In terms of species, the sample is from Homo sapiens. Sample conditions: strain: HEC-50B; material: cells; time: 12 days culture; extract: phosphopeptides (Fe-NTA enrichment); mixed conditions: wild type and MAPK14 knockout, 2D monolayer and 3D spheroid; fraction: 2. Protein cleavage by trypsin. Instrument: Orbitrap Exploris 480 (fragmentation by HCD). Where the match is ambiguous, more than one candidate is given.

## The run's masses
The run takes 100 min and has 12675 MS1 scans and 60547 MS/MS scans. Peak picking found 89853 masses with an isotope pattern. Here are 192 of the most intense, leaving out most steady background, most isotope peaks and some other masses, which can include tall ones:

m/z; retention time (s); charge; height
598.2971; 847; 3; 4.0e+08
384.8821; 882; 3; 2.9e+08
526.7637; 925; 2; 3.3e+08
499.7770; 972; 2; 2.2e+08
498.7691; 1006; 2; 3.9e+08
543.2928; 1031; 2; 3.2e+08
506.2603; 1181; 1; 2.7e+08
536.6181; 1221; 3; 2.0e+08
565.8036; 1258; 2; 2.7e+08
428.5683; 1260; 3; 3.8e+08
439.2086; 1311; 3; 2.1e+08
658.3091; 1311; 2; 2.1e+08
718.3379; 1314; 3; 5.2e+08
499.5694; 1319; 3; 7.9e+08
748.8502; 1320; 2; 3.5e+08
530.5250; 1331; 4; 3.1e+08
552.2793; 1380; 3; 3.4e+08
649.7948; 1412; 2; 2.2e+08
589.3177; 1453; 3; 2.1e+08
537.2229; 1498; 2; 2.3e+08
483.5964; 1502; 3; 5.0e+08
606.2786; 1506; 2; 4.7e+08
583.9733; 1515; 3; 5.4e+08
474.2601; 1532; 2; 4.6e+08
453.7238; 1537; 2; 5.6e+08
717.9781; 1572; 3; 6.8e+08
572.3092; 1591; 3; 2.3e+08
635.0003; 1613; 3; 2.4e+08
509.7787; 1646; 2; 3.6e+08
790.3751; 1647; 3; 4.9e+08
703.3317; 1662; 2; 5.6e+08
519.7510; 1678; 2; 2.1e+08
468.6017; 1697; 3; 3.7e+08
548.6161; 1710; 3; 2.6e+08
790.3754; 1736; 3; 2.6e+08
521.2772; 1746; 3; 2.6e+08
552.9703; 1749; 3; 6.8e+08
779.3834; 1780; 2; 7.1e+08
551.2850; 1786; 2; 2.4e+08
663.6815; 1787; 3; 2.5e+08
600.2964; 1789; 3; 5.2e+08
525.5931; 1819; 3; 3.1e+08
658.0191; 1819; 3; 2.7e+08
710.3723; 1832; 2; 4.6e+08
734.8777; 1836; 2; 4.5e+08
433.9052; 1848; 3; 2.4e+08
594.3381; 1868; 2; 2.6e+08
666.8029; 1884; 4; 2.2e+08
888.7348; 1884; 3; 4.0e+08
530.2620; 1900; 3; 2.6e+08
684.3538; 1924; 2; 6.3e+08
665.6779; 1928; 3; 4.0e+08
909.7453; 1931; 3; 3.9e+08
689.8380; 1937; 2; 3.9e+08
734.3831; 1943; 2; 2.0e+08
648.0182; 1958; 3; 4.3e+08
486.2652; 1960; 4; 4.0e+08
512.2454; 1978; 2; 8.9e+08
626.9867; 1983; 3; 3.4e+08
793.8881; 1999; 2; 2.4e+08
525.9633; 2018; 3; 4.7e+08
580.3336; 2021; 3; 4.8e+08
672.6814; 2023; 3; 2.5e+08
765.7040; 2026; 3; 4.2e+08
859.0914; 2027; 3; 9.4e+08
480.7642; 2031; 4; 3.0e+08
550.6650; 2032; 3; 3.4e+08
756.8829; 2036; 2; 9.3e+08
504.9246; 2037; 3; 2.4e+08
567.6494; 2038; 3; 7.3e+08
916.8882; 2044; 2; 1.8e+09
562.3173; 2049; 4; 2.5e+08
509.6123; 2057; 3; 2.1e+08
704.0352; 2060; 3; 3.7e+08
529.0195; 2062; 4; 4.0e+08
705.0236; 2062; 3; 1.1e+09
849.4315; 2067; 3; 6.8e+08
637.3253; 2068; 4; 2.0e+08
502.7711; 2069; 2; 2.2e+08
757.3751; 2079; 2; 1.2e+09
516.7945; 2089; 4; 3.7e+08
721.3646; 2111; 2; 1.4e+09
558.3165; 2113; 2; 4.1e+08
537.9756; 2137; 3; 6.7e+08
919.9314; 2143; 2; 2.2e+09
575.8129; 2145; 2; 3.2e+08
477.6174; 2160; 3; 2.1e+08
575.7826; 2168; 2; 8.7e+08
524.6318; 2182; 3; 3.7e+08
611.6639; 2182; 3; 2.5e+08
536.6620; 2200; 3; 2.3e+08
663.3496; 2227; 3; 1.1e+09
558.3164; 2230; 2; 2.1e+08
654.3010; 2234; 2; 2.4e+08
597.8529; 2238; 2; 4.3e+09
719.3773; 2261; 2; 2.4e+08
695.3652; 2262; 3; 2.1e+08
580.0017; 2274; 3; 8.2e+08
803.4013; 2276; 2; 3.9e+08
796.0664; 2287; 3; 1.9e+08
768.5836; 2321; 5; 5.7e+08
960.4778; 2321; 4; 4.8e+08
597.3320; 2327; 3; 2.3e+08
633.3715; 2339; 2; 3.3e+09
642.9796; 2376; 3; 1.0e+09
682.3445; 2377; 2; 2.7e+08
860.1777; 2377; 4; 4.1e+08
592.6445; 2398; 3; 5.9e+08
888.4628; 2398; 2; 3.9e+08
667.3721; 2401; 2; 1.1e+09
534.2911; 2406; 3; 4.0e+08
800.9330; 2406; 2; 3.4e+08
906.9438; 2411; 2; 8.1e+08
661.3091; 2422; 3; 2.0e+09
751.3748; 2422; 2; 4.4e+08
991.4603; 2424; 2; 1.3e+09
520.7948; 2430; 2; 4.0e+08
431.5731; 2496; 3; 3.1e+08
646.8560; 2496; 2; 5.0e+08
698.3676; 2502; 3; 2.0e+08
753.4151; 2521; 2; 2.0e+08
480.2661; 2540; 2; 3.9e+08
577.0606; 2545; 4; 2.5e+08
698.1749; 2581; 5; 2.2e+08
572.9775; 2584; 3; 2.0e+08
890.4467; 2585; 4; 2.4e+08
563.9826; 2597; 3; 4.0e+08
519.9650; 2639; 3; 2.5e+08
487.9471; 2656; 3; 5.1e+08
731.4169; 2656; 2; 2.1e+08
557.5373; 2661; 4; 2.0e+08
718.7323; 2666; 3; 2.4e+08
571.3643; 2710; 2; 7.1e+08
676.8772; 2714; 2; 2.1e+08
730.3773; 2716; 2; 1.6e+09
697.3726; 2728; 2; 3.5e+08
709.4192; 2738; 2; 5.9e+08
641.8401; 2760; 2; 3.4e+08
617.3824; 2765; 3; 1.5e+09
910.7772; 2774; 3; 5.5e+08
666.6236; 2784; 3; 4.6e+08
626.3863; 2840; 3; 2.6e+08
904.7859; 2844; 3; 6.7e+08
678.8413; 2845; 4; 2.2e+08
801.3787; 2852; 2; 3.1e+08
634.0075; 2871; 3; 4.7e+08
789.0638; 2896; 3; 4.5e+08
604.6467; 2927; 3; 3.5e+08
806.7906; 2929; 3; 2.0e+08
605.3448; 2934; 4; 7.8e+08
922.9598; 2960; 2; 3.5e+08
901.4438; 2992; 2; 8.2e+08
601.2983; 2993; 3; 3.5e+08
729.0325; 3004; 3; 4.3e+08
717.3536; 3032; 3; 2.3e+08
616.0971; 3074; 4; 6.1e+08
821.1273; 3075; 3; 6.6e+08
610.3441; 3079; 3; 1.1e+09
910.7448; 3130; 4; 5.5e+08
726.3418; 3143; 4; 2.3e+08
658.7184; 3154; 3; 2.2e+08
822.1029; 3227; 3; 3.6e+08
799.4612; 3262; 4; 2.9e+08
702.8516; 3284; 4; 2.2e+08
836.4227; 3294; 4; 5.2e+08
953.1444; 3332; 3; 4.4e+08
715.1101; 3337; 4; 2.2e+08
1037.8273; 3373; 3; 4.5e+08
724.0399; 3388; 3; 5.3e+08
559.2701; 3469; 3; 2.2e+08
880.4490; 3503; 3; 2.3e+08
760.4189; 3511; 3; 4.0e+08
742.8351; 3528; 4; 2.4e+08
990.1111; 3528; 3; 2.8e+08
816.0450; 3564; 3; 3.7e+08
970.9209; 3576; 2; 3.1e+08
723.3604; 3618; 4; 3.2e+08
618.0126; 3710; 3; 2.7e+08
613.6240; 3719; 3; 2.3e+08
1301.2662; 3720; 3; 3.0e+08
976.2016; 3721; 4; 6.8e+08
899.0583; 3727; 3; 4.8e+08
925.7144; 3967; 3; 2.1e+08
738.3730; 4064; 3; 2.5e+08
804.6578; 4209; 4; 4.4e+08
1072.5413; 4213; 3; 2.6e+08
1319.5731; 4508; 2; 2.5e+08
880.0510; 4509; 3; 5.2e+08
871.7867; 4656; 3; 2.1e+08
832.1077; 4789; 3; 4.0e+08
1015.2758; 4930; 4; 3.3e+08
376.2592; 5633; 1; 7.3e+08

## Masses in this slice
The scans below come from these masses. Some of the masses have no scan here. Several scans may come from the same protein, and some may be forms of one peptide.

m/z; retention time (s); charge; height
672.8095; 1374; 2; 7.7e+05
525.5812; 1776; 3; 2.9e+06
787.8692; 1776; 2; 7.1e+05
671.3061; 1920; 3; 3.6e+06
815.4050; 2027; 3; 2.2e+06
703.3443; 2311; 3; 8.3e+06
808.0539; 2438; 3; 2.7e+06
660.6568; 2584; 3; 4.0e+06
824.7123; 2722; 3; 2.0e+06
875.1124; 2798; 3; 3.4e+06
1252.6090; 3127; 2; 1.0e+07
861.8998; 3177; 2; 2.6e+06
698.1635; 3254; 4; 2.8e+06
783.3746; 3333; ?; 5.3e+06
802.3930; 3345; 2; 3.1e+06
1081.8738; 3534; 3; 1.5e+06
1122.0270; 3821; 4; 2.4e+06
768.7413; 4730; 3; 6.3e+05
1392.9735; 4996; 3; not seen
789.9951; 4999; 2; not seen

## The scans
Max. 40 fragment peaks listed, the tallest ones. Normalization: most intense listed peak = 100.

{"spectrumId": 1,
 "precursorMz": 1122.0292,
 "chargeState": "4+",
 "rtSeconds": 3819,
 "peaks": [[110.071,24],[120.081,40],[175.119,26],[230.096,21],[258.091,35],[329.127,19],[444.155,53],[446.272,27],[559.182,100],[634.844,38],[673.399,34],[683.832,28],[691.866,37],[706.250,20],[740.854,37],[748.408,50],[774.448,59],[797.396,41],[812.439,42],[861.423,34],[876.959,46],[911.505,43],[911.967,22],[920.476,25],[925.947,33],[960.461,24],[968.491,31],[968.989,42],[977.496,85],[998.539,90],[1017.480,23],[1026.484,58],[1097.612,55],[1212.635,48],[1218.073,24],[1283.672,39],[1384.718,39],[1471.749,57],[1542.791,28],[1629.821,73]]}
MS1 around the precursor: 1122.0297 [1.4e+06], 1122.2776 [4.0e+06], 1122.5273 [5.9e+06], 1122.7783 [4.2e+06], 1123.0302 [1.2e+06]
Peptide: (tmtpro)-K(tmtpro)SMS(ph)EDGGLQESNPC(cam)ADDFVSASTADVSHTNLGTIR
Certainty: 65%
Other contenders: (tmtpro)-K(tmtpro)S(ph)MSEDGGLQESNPC(cam)ADDFVSASTADVSHTNLGTIR [30%]
Labelled peaks, taking the likeliest candidate: {"y1": 175.12, "y4": 446.27, "y6": 673.40, "y7": 774.45, "y8": 911.51, "y9": 998.54, "y10": 1097.61, "y11": 1212.64, "y12": 1283.67, "y13": 1384.72, "y14": 1471.75, "y15": 1542.79, "y16": 1629.82, "b6^2": 683.83, "b8^2": 740.85, "b9^2": 797.40, "b10^2": 861.42, "b11^2": 925.95, "b13^2": 1026.48, "b6-H3PO4^2": 634.84, "b8-H3PO4^2": 691.87, "b9-H3PO4^2": 748.41, "b10-H3PO4^2": 812.44, "b11-H3PO4^2": 876.96, "b12-H3PO4^2": 920.48, "b12-H2O^2": 960.46, "b13-H3PO4^2": 977.50, "b13-H2O^2": 1017.48, "internal-PC(cam)-CO": 230.10, "internal-PC(cam)": 258.09, "internal-PC(cam)A": 329.13, "internal-PC(cam)AD": 444.16, "internal-PC(cam)ADD": 559.18, "internal-PC(cam)ADDF": 706.25, "immonium H": 110.07, "immonium F": 120.08}

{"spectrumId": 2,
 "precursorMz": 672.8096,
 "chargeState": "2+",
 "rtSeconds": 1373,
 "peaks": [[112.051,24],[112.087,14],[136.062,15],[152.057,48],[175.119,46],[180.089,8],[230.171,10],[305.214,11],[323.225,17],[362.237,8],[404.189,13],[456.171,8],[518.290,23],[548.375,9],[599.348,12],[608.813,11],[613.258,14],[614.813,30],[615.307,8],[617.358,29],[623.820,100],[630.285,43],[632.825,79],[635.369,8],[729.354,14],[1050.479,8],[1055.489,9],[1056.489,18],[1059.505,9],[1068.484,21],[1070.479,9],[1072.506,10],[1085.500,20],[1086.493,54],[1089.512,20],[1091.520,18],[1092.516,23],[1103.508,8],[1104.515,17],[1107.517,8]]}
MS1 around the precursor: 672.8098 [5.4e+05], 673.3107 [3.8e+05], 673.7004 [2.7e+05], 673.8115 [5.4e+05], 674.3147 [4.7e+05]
Peptide: (tmtpro)-GSS(ph)VPENDR
Certainty: 65%
Other contenders: (tmtpro)-GS(ph)SVPENDR [35%]
Labelled peaks, taking the likeliest candidate: {"y1": 175.12, "y3": 404.19, "y5": 630.29, "y6": 729.35, "b1": 362.24, "y5-NH3": 613.26, "b3-H3PO4": 518.29, "b4-H3PO4": 617.36, "prec-H3PO4^2": 623.82, "internal-PEND": 456.17, "immonium R-NH3": 112.09, "whole tag": 305.21}

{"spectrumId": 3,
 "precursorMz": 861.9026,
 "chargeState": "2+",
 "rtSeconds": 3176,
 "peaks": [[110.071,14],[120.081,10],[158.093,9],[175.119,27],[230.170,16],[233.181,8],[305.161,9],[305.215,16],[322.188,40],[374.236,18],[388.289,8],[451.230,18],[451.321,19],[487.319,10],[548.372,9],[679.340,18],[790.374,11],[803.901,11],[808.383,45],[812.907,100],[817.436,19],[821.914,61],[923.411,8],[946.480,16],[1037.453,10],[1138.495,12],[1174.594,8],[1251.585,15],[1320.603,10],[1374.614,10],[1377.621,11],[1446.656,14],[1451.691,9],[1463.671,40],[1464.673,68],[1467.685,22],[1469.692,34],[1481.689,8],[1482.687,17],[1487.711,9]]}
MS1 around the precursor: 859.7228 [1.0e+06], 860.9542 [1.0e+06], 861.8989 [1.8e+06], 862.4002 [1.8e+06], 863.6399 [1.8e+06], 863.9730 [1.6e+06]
Peptide: (tmtpro)-S(ph)LTNDEVEEFR
Certainty: 99%
Labelled peaks: {"y1": 175.12, "y2": 322.19, "y3": 451.23, "y5": 679.34, "y6": 808.38, "y7": 923.41, "y8": 1037.45, "y9": 1138.50, "y10": 1251.59, "y1-NH3": 158.09, "y2-NH3": 305.16, "y6-H2O": 790.37, "b2-H3PO4": 487.32, "b5-H3PO4": 817.44, "b6-H3PO4": 946.48, "b8-H3PO4": 1174.59, "prec-H3PO4^2": 812.91, "immonium F": 120.08, "whole tag": 305.22}

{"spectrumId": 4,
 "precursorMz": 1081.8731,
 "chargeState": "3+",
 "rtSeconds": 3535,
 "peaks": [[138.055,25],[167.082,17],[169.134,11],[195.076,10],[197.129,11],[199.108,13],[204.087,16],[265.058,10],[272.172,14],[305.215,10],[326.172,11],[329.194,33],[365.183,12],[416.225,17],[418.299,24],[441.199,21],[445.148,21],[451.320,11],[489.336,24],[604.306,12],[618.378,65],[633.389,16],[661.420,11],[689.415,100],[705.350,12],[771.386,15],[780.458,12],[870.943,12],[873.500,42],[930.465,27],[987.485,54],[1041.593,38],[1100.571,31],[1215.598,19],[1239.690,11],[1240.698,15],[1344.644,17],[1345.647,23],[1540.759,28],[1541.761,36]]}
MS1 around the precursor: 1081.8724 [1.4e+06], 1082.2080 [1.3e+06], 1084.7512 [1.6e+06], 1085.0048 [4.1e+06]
Peptide: (tmtpro)-LAEAPSPAPTPS(ph)PTPVEDLGPQTSTSPGR at M+2
Certainty: 60%
Other contenders: (tmtpro)-LAEAPSPAPTPSPT(ph)PVEDLGPQTSTSPGR at M+2 [40%]
Labelled peaks, taking the likeliest candidate: {"y3": 329.19, "y4": 416.23, "y6": 604.31, "y7": 705.35, "y9": 930.47, "y10": 987.49, "y11": 1100.57, "y12": 1215.60, "y13": 1344.64, "y15": 1540.76, "b1": 418.30, "b2": 489.34, "b3": 618.38, "b4": 689.42, "b6": 873.50, "b8": 1041.59, "b10": 1239.69, "a4": 661.42, "internal-PV-CO": 169.13, "internal-PV": 197.13, "internal-PT": 199.11, "internal-PS(ph)": 265.06, "internal-PVE": 326.17, "internal-PVED": 441.20, "whole tag": 305.22, "b10 13C": 1240.70, "y13 13C": 1345.65, "y15 13C": 1541.76}

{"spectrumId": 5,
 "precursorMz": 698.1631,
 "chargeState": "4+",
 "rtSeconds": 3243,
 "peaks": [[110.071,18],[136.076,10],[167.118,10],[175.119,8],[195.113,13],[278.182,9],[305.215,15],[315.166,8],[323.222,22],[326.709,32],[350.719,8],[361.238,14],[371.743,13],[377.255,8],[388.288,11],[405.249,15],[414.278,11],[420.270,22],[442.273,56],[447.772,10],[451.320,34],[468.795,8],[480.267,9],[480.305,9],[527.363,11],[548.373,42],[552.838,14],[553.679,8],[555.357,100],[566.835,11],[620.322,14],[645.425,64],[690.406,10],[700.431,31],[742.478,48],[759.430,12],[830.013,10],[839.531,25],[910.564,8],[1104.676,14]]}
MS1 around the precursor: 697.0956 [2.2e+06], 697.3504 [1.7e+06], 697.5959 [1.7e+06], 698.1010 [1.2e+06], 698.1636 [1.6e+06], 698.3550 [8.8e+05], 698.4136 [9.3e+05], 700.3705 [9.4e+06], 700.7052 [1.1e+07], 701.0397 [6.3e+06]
Peptide: (tmtpro)-HLPPPLPSK(tmtpro)T(ph)PPPPPPK(tmtpro)
Certainty: 65%
Other contenders: (tmtpro)-HLPPPLPS(ph)K(tmtpro)TPPPPPPK(tmtpro) [35%]
Labelled peaks, taking the likeliest candidate: {"y1": 451.32, "y2": 548.37, "y3": 645.43, "y4": 742.48, "y4^2": 371.74, "y5": 839.53, "y5^2": 420.27, "y6^2": 468.80, "b1": 442.27, "b2": 555.36, "b2^2": 278.18, "b3^2": 326.71, "b6^2": 480.31, "b10-H3PO4^2": 830.01, "a1": 414.28, "a2": 527.36, "internal-PP-CO": 167.12, "internal-PP": 195.11, "internal-LPPP": 405.25, "immonium H": 110.07, "whole tag": 305.22}

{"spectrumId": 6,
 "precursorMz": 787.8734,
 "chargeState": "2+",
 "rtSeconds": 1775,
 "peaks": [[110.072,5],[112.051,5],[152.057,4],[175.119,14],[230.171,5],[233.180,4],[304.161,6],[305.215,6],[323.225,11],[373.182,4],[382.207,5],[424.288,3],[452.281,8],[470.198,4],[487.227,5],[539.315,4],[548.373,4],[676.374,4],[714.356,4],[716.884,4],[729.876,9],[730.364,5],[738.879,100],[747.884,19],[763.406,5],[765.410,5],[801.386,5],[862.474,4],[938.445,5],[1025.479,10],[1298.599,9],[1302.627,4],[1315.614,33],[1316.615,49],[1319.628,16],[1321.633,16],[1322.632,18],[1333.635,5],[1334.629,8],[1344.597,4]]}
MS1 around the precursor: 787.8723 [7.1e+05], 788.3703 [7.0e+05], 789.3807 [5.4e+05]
Peptide: (tmtpro)-FSHSVQNS(ph)ER
Certainty: 90%
Labelled peaks: {"y1": 175.12, "y2": 304.16, "b1": 452.28, "b2": 539.32, "b3": 676.37, "b4": 763.41, "b5": 862.47, "y3-H3PO4": 373.18, "y4-H3PO4": 487.23, "y6-H3PO4": 714.36, "y7-H3PO4": 801.39, "y8-H3PO4": 938.45, "y9-H3PO4": 1025.48, "a1": 424.29, "prec-H3PO4^2": 738.88, "immonium H": 110.07, "whole tag": 305.22}

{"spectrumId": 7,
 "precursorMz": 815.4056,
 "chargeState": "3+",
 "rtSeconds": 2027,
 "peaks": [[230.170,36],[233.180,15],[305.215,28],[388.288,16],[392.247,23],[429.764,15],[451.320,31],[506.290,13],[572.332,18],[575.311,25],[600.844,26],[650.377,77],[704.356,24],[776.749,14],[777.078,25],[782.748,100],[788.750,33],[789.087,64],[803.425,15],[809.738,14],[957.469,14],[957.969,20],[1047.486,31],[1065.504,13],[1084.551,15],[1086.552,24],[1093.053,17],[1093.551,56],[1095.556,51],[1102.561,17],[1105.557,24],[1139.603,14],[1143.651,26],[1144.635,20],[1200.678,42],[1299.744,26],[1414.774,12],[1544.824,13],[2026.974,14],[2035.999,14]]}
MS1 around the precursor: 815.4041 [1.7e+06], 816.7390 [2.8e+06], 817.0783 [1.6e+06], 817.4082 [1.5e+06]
Peptide: (tmtpro)-SNS(ph)EVEDVGPTSHNRK(tmtpro)
Certainty: 98%
Labelled peaks: {"y1": 451.32, "y4^2": 429.76, "y7": 1143.65, "y7^2": 572.33, "y8": 1200.68, "y8^2": 600.84, "y9": 1299.74, "y9^2": 650.38, "y10": 1414.77, "b1": 392.25, "b2": 506.29, "b3-H3PO4": 575.31, "b4-H3PO4": 704.36, "b5-H3PO4": 803.43, "b7-H3PO4": 1047.49, "prec-H3PO4^3": 782.75, "prec-NH3^3": 809.74, "whole tag": 305.22}

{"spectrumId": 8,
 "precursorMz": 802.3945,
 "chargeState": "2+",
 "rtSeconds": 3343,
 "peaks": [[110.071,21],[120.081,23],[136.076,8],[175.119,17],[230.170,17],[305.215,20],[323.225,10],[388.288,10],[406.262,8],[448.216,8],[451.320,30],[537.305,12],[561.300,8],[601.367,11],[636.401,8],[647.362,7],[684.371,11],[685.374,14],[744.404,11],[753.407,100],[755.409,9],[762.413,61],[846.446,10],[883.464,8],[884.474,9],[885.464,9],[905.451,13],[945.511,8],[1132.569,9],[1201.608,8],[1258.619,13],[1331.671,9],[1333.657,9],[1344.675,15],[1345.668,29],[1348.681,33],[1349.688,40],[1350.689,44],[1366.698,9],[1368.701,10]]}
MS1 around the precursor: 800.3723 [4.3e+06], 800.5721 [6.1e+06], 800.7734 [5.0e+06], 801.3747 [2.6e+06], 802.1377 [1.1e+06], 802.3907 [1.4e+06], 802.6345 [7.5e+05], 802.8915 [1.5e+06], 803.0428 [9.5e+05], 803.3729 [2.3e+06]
Peptide: (tmtpro)-S(ph)QVMNVIGSER
Certainty: 99%
Labelled peaks: {"y1": 175.12, "y4": 448.22, "y5": 561.30, "y8": 905.45, "y10": 1132.57, "b3-H3PO4": 601.37, "b5-H3PO4": 846.45, "b6-H3PO4": 945.51, "prec-H3PO4^2": 753.41, "whole tag": 305.22}

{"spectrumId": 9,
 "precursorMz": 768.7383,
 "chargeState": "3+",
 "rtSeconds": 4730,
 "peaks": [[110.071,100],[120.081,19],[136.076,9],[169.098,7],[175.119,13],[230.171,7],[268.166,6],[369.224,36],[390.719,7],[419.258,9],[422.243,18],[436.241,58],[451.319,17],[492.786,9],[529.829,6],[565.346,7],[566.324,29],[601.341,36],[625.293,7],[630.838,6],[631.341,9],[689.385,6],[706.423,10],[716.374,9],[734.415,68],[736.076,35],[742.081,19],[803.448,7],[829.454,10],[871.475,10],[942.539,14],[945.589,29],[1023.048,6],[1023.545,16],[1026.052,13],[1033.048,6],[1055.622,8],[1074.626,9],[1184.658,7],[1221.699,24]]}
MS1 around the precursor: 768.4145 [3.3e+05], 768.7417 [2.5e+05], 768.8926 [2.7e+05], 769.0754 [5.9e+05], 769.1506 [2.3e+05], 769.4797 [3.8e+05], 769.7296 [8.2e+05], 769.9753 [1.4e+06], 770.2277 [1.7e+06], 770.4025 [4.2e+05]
Peptide: (tmtpro)-YSRS(ph)LEELLLDANQLR
Certainty: 50%
Other contenders: (tmtpro)-YS(ph)RSLEELLLDANQLR [50%]
Labelled peaks, taking the likeliest candidate: {"y1": 175.12, "y5": 601.34, "y6": 716.37, "y7": 829.45, "y8": 942.54, "y9": 1055.62, "y10": 1184.66, "b7^2": 625.29, "b4-H3PO4^2": 390.72, "b9-H3PO4^2": 689.39, "b11-H3PO4^2": 803.45, "prec-H3PO4^3": 736.08, "immonium Y": 136.08}

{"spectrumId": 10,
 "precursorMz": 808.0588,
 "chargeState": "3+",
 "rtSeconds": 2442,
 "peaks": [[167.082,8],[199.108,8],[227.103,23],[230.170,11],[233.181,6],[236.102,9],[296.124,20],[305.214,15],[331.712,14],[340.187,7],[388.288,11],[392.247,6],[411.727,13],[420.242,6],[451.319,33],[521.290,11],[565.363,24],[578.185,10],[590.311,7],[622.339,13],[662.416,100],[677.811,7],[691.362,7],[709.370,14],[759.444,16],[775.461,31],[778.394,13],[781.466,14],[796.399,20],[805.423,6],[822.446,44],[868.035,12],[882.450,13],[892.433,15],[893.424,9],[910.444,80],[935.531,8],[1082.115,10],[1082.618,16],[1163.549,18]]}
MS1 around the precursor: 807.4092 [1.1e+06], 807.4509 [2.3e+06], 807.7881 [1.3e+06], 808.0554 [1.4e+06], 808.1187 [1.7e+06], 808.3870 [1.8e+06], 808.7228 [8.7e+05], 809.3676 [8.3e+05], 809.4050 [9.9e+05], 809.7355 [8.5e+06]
Peptide: (tmtpro)-SETSSNPSS(ph)PEIC(cam)PNK(tmtpro)
Certainty: 70%
Other contenders: (tmtpro)-SETSSNPS(ph)SPEIC(cam)PNK(tmtpro) [20%]
Labelled peaks, taking the likeliest candidate: {"y1": 451.32, "y2": 565.36, "y3": 662.42, "y3^2": 331.71, "y4": 822.45, "y4^2": 411.73, "y5": 935.53, "b1": 392.25, "b2": 521.29, "b3": 622.34, "b4": 709.37, "b5": 796.40, "b6": 910.44, "y4-NH3": 805.42, "b4-H2O": 691.36, "b5-H2O": 778.39, "b6-H2O": 892.43, "b6-NH3": 893.42, "b9-H3PO4": 1163.55, "a6": 882.45, "internal-PE-CO": 199.11, "internal-PE": 227.10, "internal-PEI": 340.19, "internal-PSS(ph)PE": 578.19, "whole tag": 305.21}

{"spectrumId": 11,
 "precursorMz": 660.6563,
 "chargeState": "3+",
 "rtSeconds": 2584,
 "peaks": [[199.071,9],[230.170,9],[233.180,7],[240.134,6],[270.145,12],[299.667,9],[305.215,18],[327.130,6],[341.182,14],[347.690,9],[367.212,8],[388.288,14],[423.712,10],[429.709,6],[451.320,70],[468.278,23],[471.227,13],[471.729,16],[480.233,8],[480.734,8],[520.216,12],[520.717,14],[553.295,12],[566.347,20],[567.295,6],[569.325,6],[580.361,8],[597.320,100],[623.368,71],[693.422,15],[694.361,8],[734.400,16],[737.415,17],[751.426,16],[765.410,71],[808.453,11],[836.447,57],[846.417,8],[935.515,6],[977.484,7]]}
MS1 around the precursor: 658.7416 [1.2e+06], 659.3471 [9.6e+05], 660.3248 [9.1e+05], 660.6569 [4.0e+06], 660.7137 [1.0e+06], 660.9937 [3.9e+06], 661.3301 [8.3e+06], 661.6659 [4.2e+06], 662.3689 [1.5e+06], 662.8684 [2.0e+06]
Peptide: (tmtpro)-SHS(ph)METMVGGQK(tmtpro)
Certainty: 65%
Other contenders: (tmtpro)-S(ph)HSMETMVGGQK(tmtpro) [20%]
Labelled peaks, taking the likeliest candidate: {"y1": 451.32, "y4": 693.42, "b3-H3PO4^2": 299.67, "b5-H3PO4^2": 429.71, "b6-H3PO4^2": 480.23, "b6-H2O^2": 520.22, "whole tag": 305.22, "b6-H3PO4^2 13C": 480.73, "b6-H2O^2 13C": 520.72}

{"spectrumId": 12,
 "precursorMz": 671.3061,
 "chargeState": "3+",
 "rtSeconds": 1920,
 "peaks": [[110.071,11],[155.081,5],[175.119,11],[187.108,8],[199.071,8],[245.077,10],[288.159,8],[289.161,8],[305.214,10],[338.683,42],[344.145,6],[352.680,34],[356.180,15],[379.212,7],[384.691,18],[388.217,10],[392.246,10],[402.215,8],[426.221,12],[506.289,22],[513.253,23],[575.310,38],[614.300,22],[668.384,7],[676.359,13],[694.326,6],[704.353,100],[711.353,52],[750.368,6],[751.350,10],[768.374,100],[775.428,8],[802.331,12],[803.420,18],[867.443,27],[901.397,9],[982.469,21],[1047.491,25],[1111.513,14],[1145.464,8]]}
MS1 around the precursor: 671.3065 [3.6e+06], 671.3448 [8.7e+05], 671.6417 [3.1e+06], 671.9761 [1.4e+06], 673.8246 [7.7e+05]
Compared with scan 7, this peptide measures about 432.30 Da lighter. The peaks in common include scan 7's b1 and b2. Moved by the same mass, divided by the ion's charge: scan 7's y7 to 711.35 (y6 here), y7^2 to 356.18 (y6^2 here), y8 to 768.37 (y7 here), y8^2 to 384.69 (y7^2 here), y9 to 867.44 (y8 here).
Peptide: (tmtpro)-SNS(ph)EVEDVGPTSHNR
Certainty: 99%
Labelled peaks: {"y1": 175.12, "y2": 289.16, "y3": 426.22, "y4": 513.25, "y5": 614.30, "y6": 711.35, "y6^2": 356.18, "y7": 768.37, "y7^2": 384.69, "y8": 867.44, "y9": 982.47, "y10": 1111.51, "b1": 392.25, "b2": 506.29, "b4": 802.33, "b5": 901.40, "b7": 1145.46, "y6-NH3": 694.33, "y7-H2O": 750.37, "y7-NH3": 751.35, "b3-H3PO4": 575.31, "b4-H3PO4": 704.35, "b5-H3PO4": 803.42, "b7-H3PO4": 1047.49, "internal-GP": 155.08, "internal-ED": 245.08, "internal-VED": 344.15, "immonium H": 110.07, "whole tag": 305.21}

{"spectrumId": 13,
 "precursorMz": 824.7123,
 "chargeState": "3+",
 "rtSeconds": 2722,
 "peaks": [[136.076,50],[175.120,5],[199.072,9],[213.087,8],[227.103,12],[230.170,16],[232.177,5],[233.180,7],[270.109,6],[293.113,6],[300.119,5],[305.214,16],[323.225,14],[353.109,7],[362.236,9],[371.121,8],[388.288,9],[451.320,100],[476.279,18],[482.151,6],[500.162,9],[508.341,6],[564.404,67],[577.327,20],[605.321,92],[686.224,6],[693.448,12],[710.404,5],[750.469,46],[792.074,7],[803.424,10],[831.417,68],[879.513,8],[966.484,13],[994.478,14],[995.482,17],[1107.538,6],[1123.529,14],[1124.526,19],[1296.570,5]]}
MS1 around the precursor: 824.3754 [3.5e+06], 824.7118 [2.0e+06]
Peptide: (tmtpro)-GNEPEYEGDDT(ph)EGELK(tmtpro) at M+2
Certainty: 99%
Labelled peaks: {"y1": 451.32, "y2": 564.40, "y3": 693.45, "y4": 750.47, "y5": 879.51, "b1": 362.24, "b2": 476.28, "b3": 605.32, "b5": 831.42, "b6": 994.48, "b7": 1123.53, "a3": 577.33, "a5": 803.42, "a6": 966.48, "internal-EP": 227.10, "internal-EY": 293.11, "immonium Y": 136.08, "whole tag": 305.21, "b6 13C": 995.48, "b7 13C": 1124.53}

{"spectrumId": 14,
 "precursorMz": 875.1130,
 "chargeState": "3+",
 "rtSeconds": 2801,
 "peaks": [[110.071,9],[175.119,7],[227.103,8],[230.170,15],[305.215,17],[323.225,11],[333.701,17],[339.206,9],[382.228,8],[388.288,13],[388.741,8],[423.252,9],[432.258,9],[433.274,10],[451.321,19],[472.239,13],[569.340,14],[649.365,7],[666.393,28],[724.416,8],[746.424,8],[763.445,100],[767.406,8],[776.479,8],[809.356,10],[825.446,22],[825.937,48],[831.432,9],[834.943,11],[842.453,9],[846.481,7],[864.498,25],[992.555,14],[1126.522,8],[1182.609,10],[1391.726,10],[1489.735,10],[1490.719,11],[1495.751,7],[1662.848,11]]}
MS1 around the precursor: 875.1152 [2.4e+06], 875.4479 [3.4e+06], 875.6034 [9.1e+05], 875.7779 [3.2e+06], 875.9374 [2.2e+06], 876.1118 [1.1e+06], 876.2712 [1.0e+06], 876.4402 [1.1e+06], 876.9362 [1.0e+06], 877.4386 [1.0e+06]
Peptide: (tmtpro)-RFS(ph)VSPSSPSSQQTPPPVTPR
Certainty: 98%
Labelled peaks: {"y1": 175.12, "y5": 569.34, "y6": 666.39, "y6^2": 333.70, "y7": 763.45, "y7^2": 382.23, "y8": 864.50, "y9": 992.56, "y13": 1391.73, "y16": 1662.85, "y6-NH3": 649.37, "y7-NH3": 746.42, "y8-H2O": 846.48, "b3-H3PO4^2": 339.21, "b4-H3PO4": 776.48, "b4-H3PO4^2": 388.74, "b5-H3PO4^2": 432.26, "b5-H2O^2": 472.24, "b12-H3PO4^2": 767.41, "b13-H3PO4^2": 831.43, "prec-H3PO4^3": 842.45, "whole tag": 305.22}

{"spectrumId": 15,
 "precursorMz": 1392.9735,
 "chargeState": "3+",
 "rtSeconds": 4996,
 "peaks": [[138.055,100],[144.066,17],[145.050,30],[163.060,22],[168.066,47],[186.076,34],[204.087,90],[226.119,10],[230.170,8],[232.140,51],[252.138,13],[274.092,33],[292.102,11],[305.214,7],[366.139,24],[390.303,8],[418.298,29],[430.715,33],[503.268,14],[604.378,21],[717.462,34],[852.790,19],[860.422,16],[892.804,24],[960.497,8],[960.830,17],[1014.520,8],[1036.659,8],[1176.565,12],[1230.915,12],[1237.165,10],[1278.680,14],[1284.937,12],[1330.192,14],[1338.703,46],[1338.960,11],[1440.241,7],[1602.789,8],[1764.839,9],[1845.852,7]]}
Peptide: (tmtpro)-LWLPVNLTWADLEDRDGR carrying about 1703 Da of N-glycan of unsettled composition, taking the precursor as the M+1 isotope peak
Certainty: 90%
Labelled peaks: {"y2": 232.14, "y4": 503.27, "y4^2": 252.14, "y7": 860.42, "y7^2": 430.72, "b1": 418.30, "b2": 604.38, "b3": 717.46, "a1": 390.30, "oxonium HexNAc fragment": 138.06, "oxonium HexNAc fragment": 144.07, "oxonium HexNAc-2H2O": 168.07, "oxonium HexNAc-H2O": 186.08, "oxonium HexNAc": 204.09, "oxonium HexHexNAc": 366.14, "Y1^3": 892.80, "Y2^3": 960.50, "Y3^3": 1014.52, "Y0^2": 1237.17, "Y1^2": 1338.70, "Y2^2": 1440.24, "whole tag": 305.21, "Y2^3 13C": 960.83}

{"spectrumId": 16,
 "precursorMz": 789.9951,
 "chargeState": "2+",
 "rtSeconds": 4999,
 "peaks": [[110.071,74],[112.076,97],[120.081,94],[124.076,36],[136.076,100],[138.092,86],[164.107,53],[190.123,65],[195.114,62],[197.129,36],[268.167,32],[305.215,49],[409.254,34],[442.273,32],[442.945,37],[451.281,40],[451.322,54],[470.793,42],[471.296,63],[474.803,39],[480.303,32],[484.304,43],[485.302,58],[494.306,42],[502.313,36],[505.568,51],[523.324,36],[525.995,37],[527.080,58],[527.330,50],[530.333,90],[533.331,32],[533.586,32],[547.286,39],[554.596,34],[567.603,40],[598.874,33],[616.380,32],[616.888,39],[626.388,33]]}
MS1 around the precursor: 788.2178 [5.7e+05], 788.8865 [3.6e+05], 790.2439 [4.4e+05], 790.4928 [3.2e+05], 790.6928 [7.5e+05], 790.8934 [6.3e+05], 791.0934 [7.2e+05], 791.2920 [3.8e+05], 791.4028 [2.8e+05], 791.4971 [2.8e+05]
Peptide: (tmtpro)-QPTK(tmtpro)ELVR
Certainty: 30%
Other contenders: another sequence or form [70%]
Labelled peaks: {"y5^2": 474.80, "b2": 530.33, "whole tag": 305.22}

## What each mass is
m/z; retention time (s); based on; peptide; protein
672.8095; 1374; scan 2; (tmtpro)-GSS(ph)VPENDR (site uncertain); MAP3K4
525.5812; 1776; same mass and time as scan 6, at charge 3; (tmtpro)-FSHSVQNS(ph)ER; AVL9
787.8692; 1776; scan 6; (tmtpro)-FSHSVQNS(ph)ER; AVL9
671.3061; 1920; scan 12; (tmtpro)-SNS(ph)EVEDVGPTSHNR; DDX10
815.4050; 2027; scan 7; (tmtpro)-SNS(ph)EVEDVGPTSHNRK(tmtpro); DDX10
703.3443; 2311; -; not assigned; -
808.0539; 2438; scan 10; (tmtpro)-SETSSNPSS(ph)PEIC(cam)PNK(tmtpro) (site uncertain); RAP1GAP2
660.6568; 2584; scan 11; (tmtpro)-SHS(ph)METMVGGQK(tmtpro) (site uncertain); RAP1GAP2
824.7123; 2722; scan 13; (tmtpro)-GNEPEYEGDDT(ph)EGELK(tmtpro) at M+2; MAP3K4
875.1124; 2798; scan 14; (tmtpro)-RFS(ph)VSPSSPSSQQTPPPVTPR; DOCK1
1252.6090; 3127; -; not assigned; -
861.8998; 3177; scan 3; (tmtpro)-S(ph)LTNDEVEEFR; DDX10
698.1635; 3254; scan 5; (tmtpro)-HLPPPLPSK(tmtpro)T(ph)PPPPPPK(tmtpro) (site uncertain); DOCK1
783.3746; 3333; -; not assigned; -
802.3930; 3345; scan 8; (tmtpro)-S(ph)QVMNVIGSER; DOCK1
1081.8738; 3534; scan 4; (tmtpro)-LAEAPSPAPTPS(ph)PTPVEDLGPQTSTSPGR at M+2 (site uncertain); SCRIB
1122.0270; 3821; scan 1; (tmtpro)-K(tmtpro)SMS(ph)EDGGLQESNPC(cam)ADDFVSASTADVSHTNLGTIR (site uncertain); AVL9
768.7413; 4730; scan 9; (tmtpro)-YSRS(ph)LEELLLDANQLR (site uncertain); SCRIB
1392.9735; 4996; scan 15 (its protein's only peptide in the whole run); (tmtpro)-LWLPVNLTWADLEDRDGR plus an N-glycan near 1703 Da; its composition is open, taking the precursor as the M+1 isotope peak; CERS2 (rests on one peptide)
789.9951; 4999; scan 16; (tmtpro)-QPTK(tmtpro)ELVR (only a guess); DDX10, if the peptide is right

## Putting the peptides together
- Scans 1 and 6: 2 peptides of Late secretory pathway protein AVL9 homolog (AVL9, Q8NBF6). These scans cover residues 243-278 and 579-588 of its 648 residues.
- Scans 2 and 13: 2 peptides of Mitogen-activated protein kinase kinase kinase 4 (MAP3K4, Q9Y6R4). These scans cover residues 437-452 and 1226-1234 of its 1608 residues.
- Scans 3, 7 and 12: 3 peptides of Probable ATP-dependent RNA helicase DDX10 (DDX10, Q13206). These scans cover residues 539-549 and 829-844 of its 875 residues. Scan 16 may belong here too.
- Scans 4 and 9: 2 peptides of Protein scribble homolog (SCRIB, Q14160). These scans cover residues 34-49 and 1536-1564 of its 1655 residues.
- Scans 5, 8 and 14: 3 peptides of Dedicator of cytokinesis protein 1 (DOCK1, Q14185). These scans cover residues 1743-1774 and 1835-1851 of its 1865 residues.
- Scans 10 and 11: 2 peptides of Rap1 GTPase-activating protein 2 (RAP1GAP2, Q684P5). These scans cover residues 505-516 and 605-620 of its 730 residues.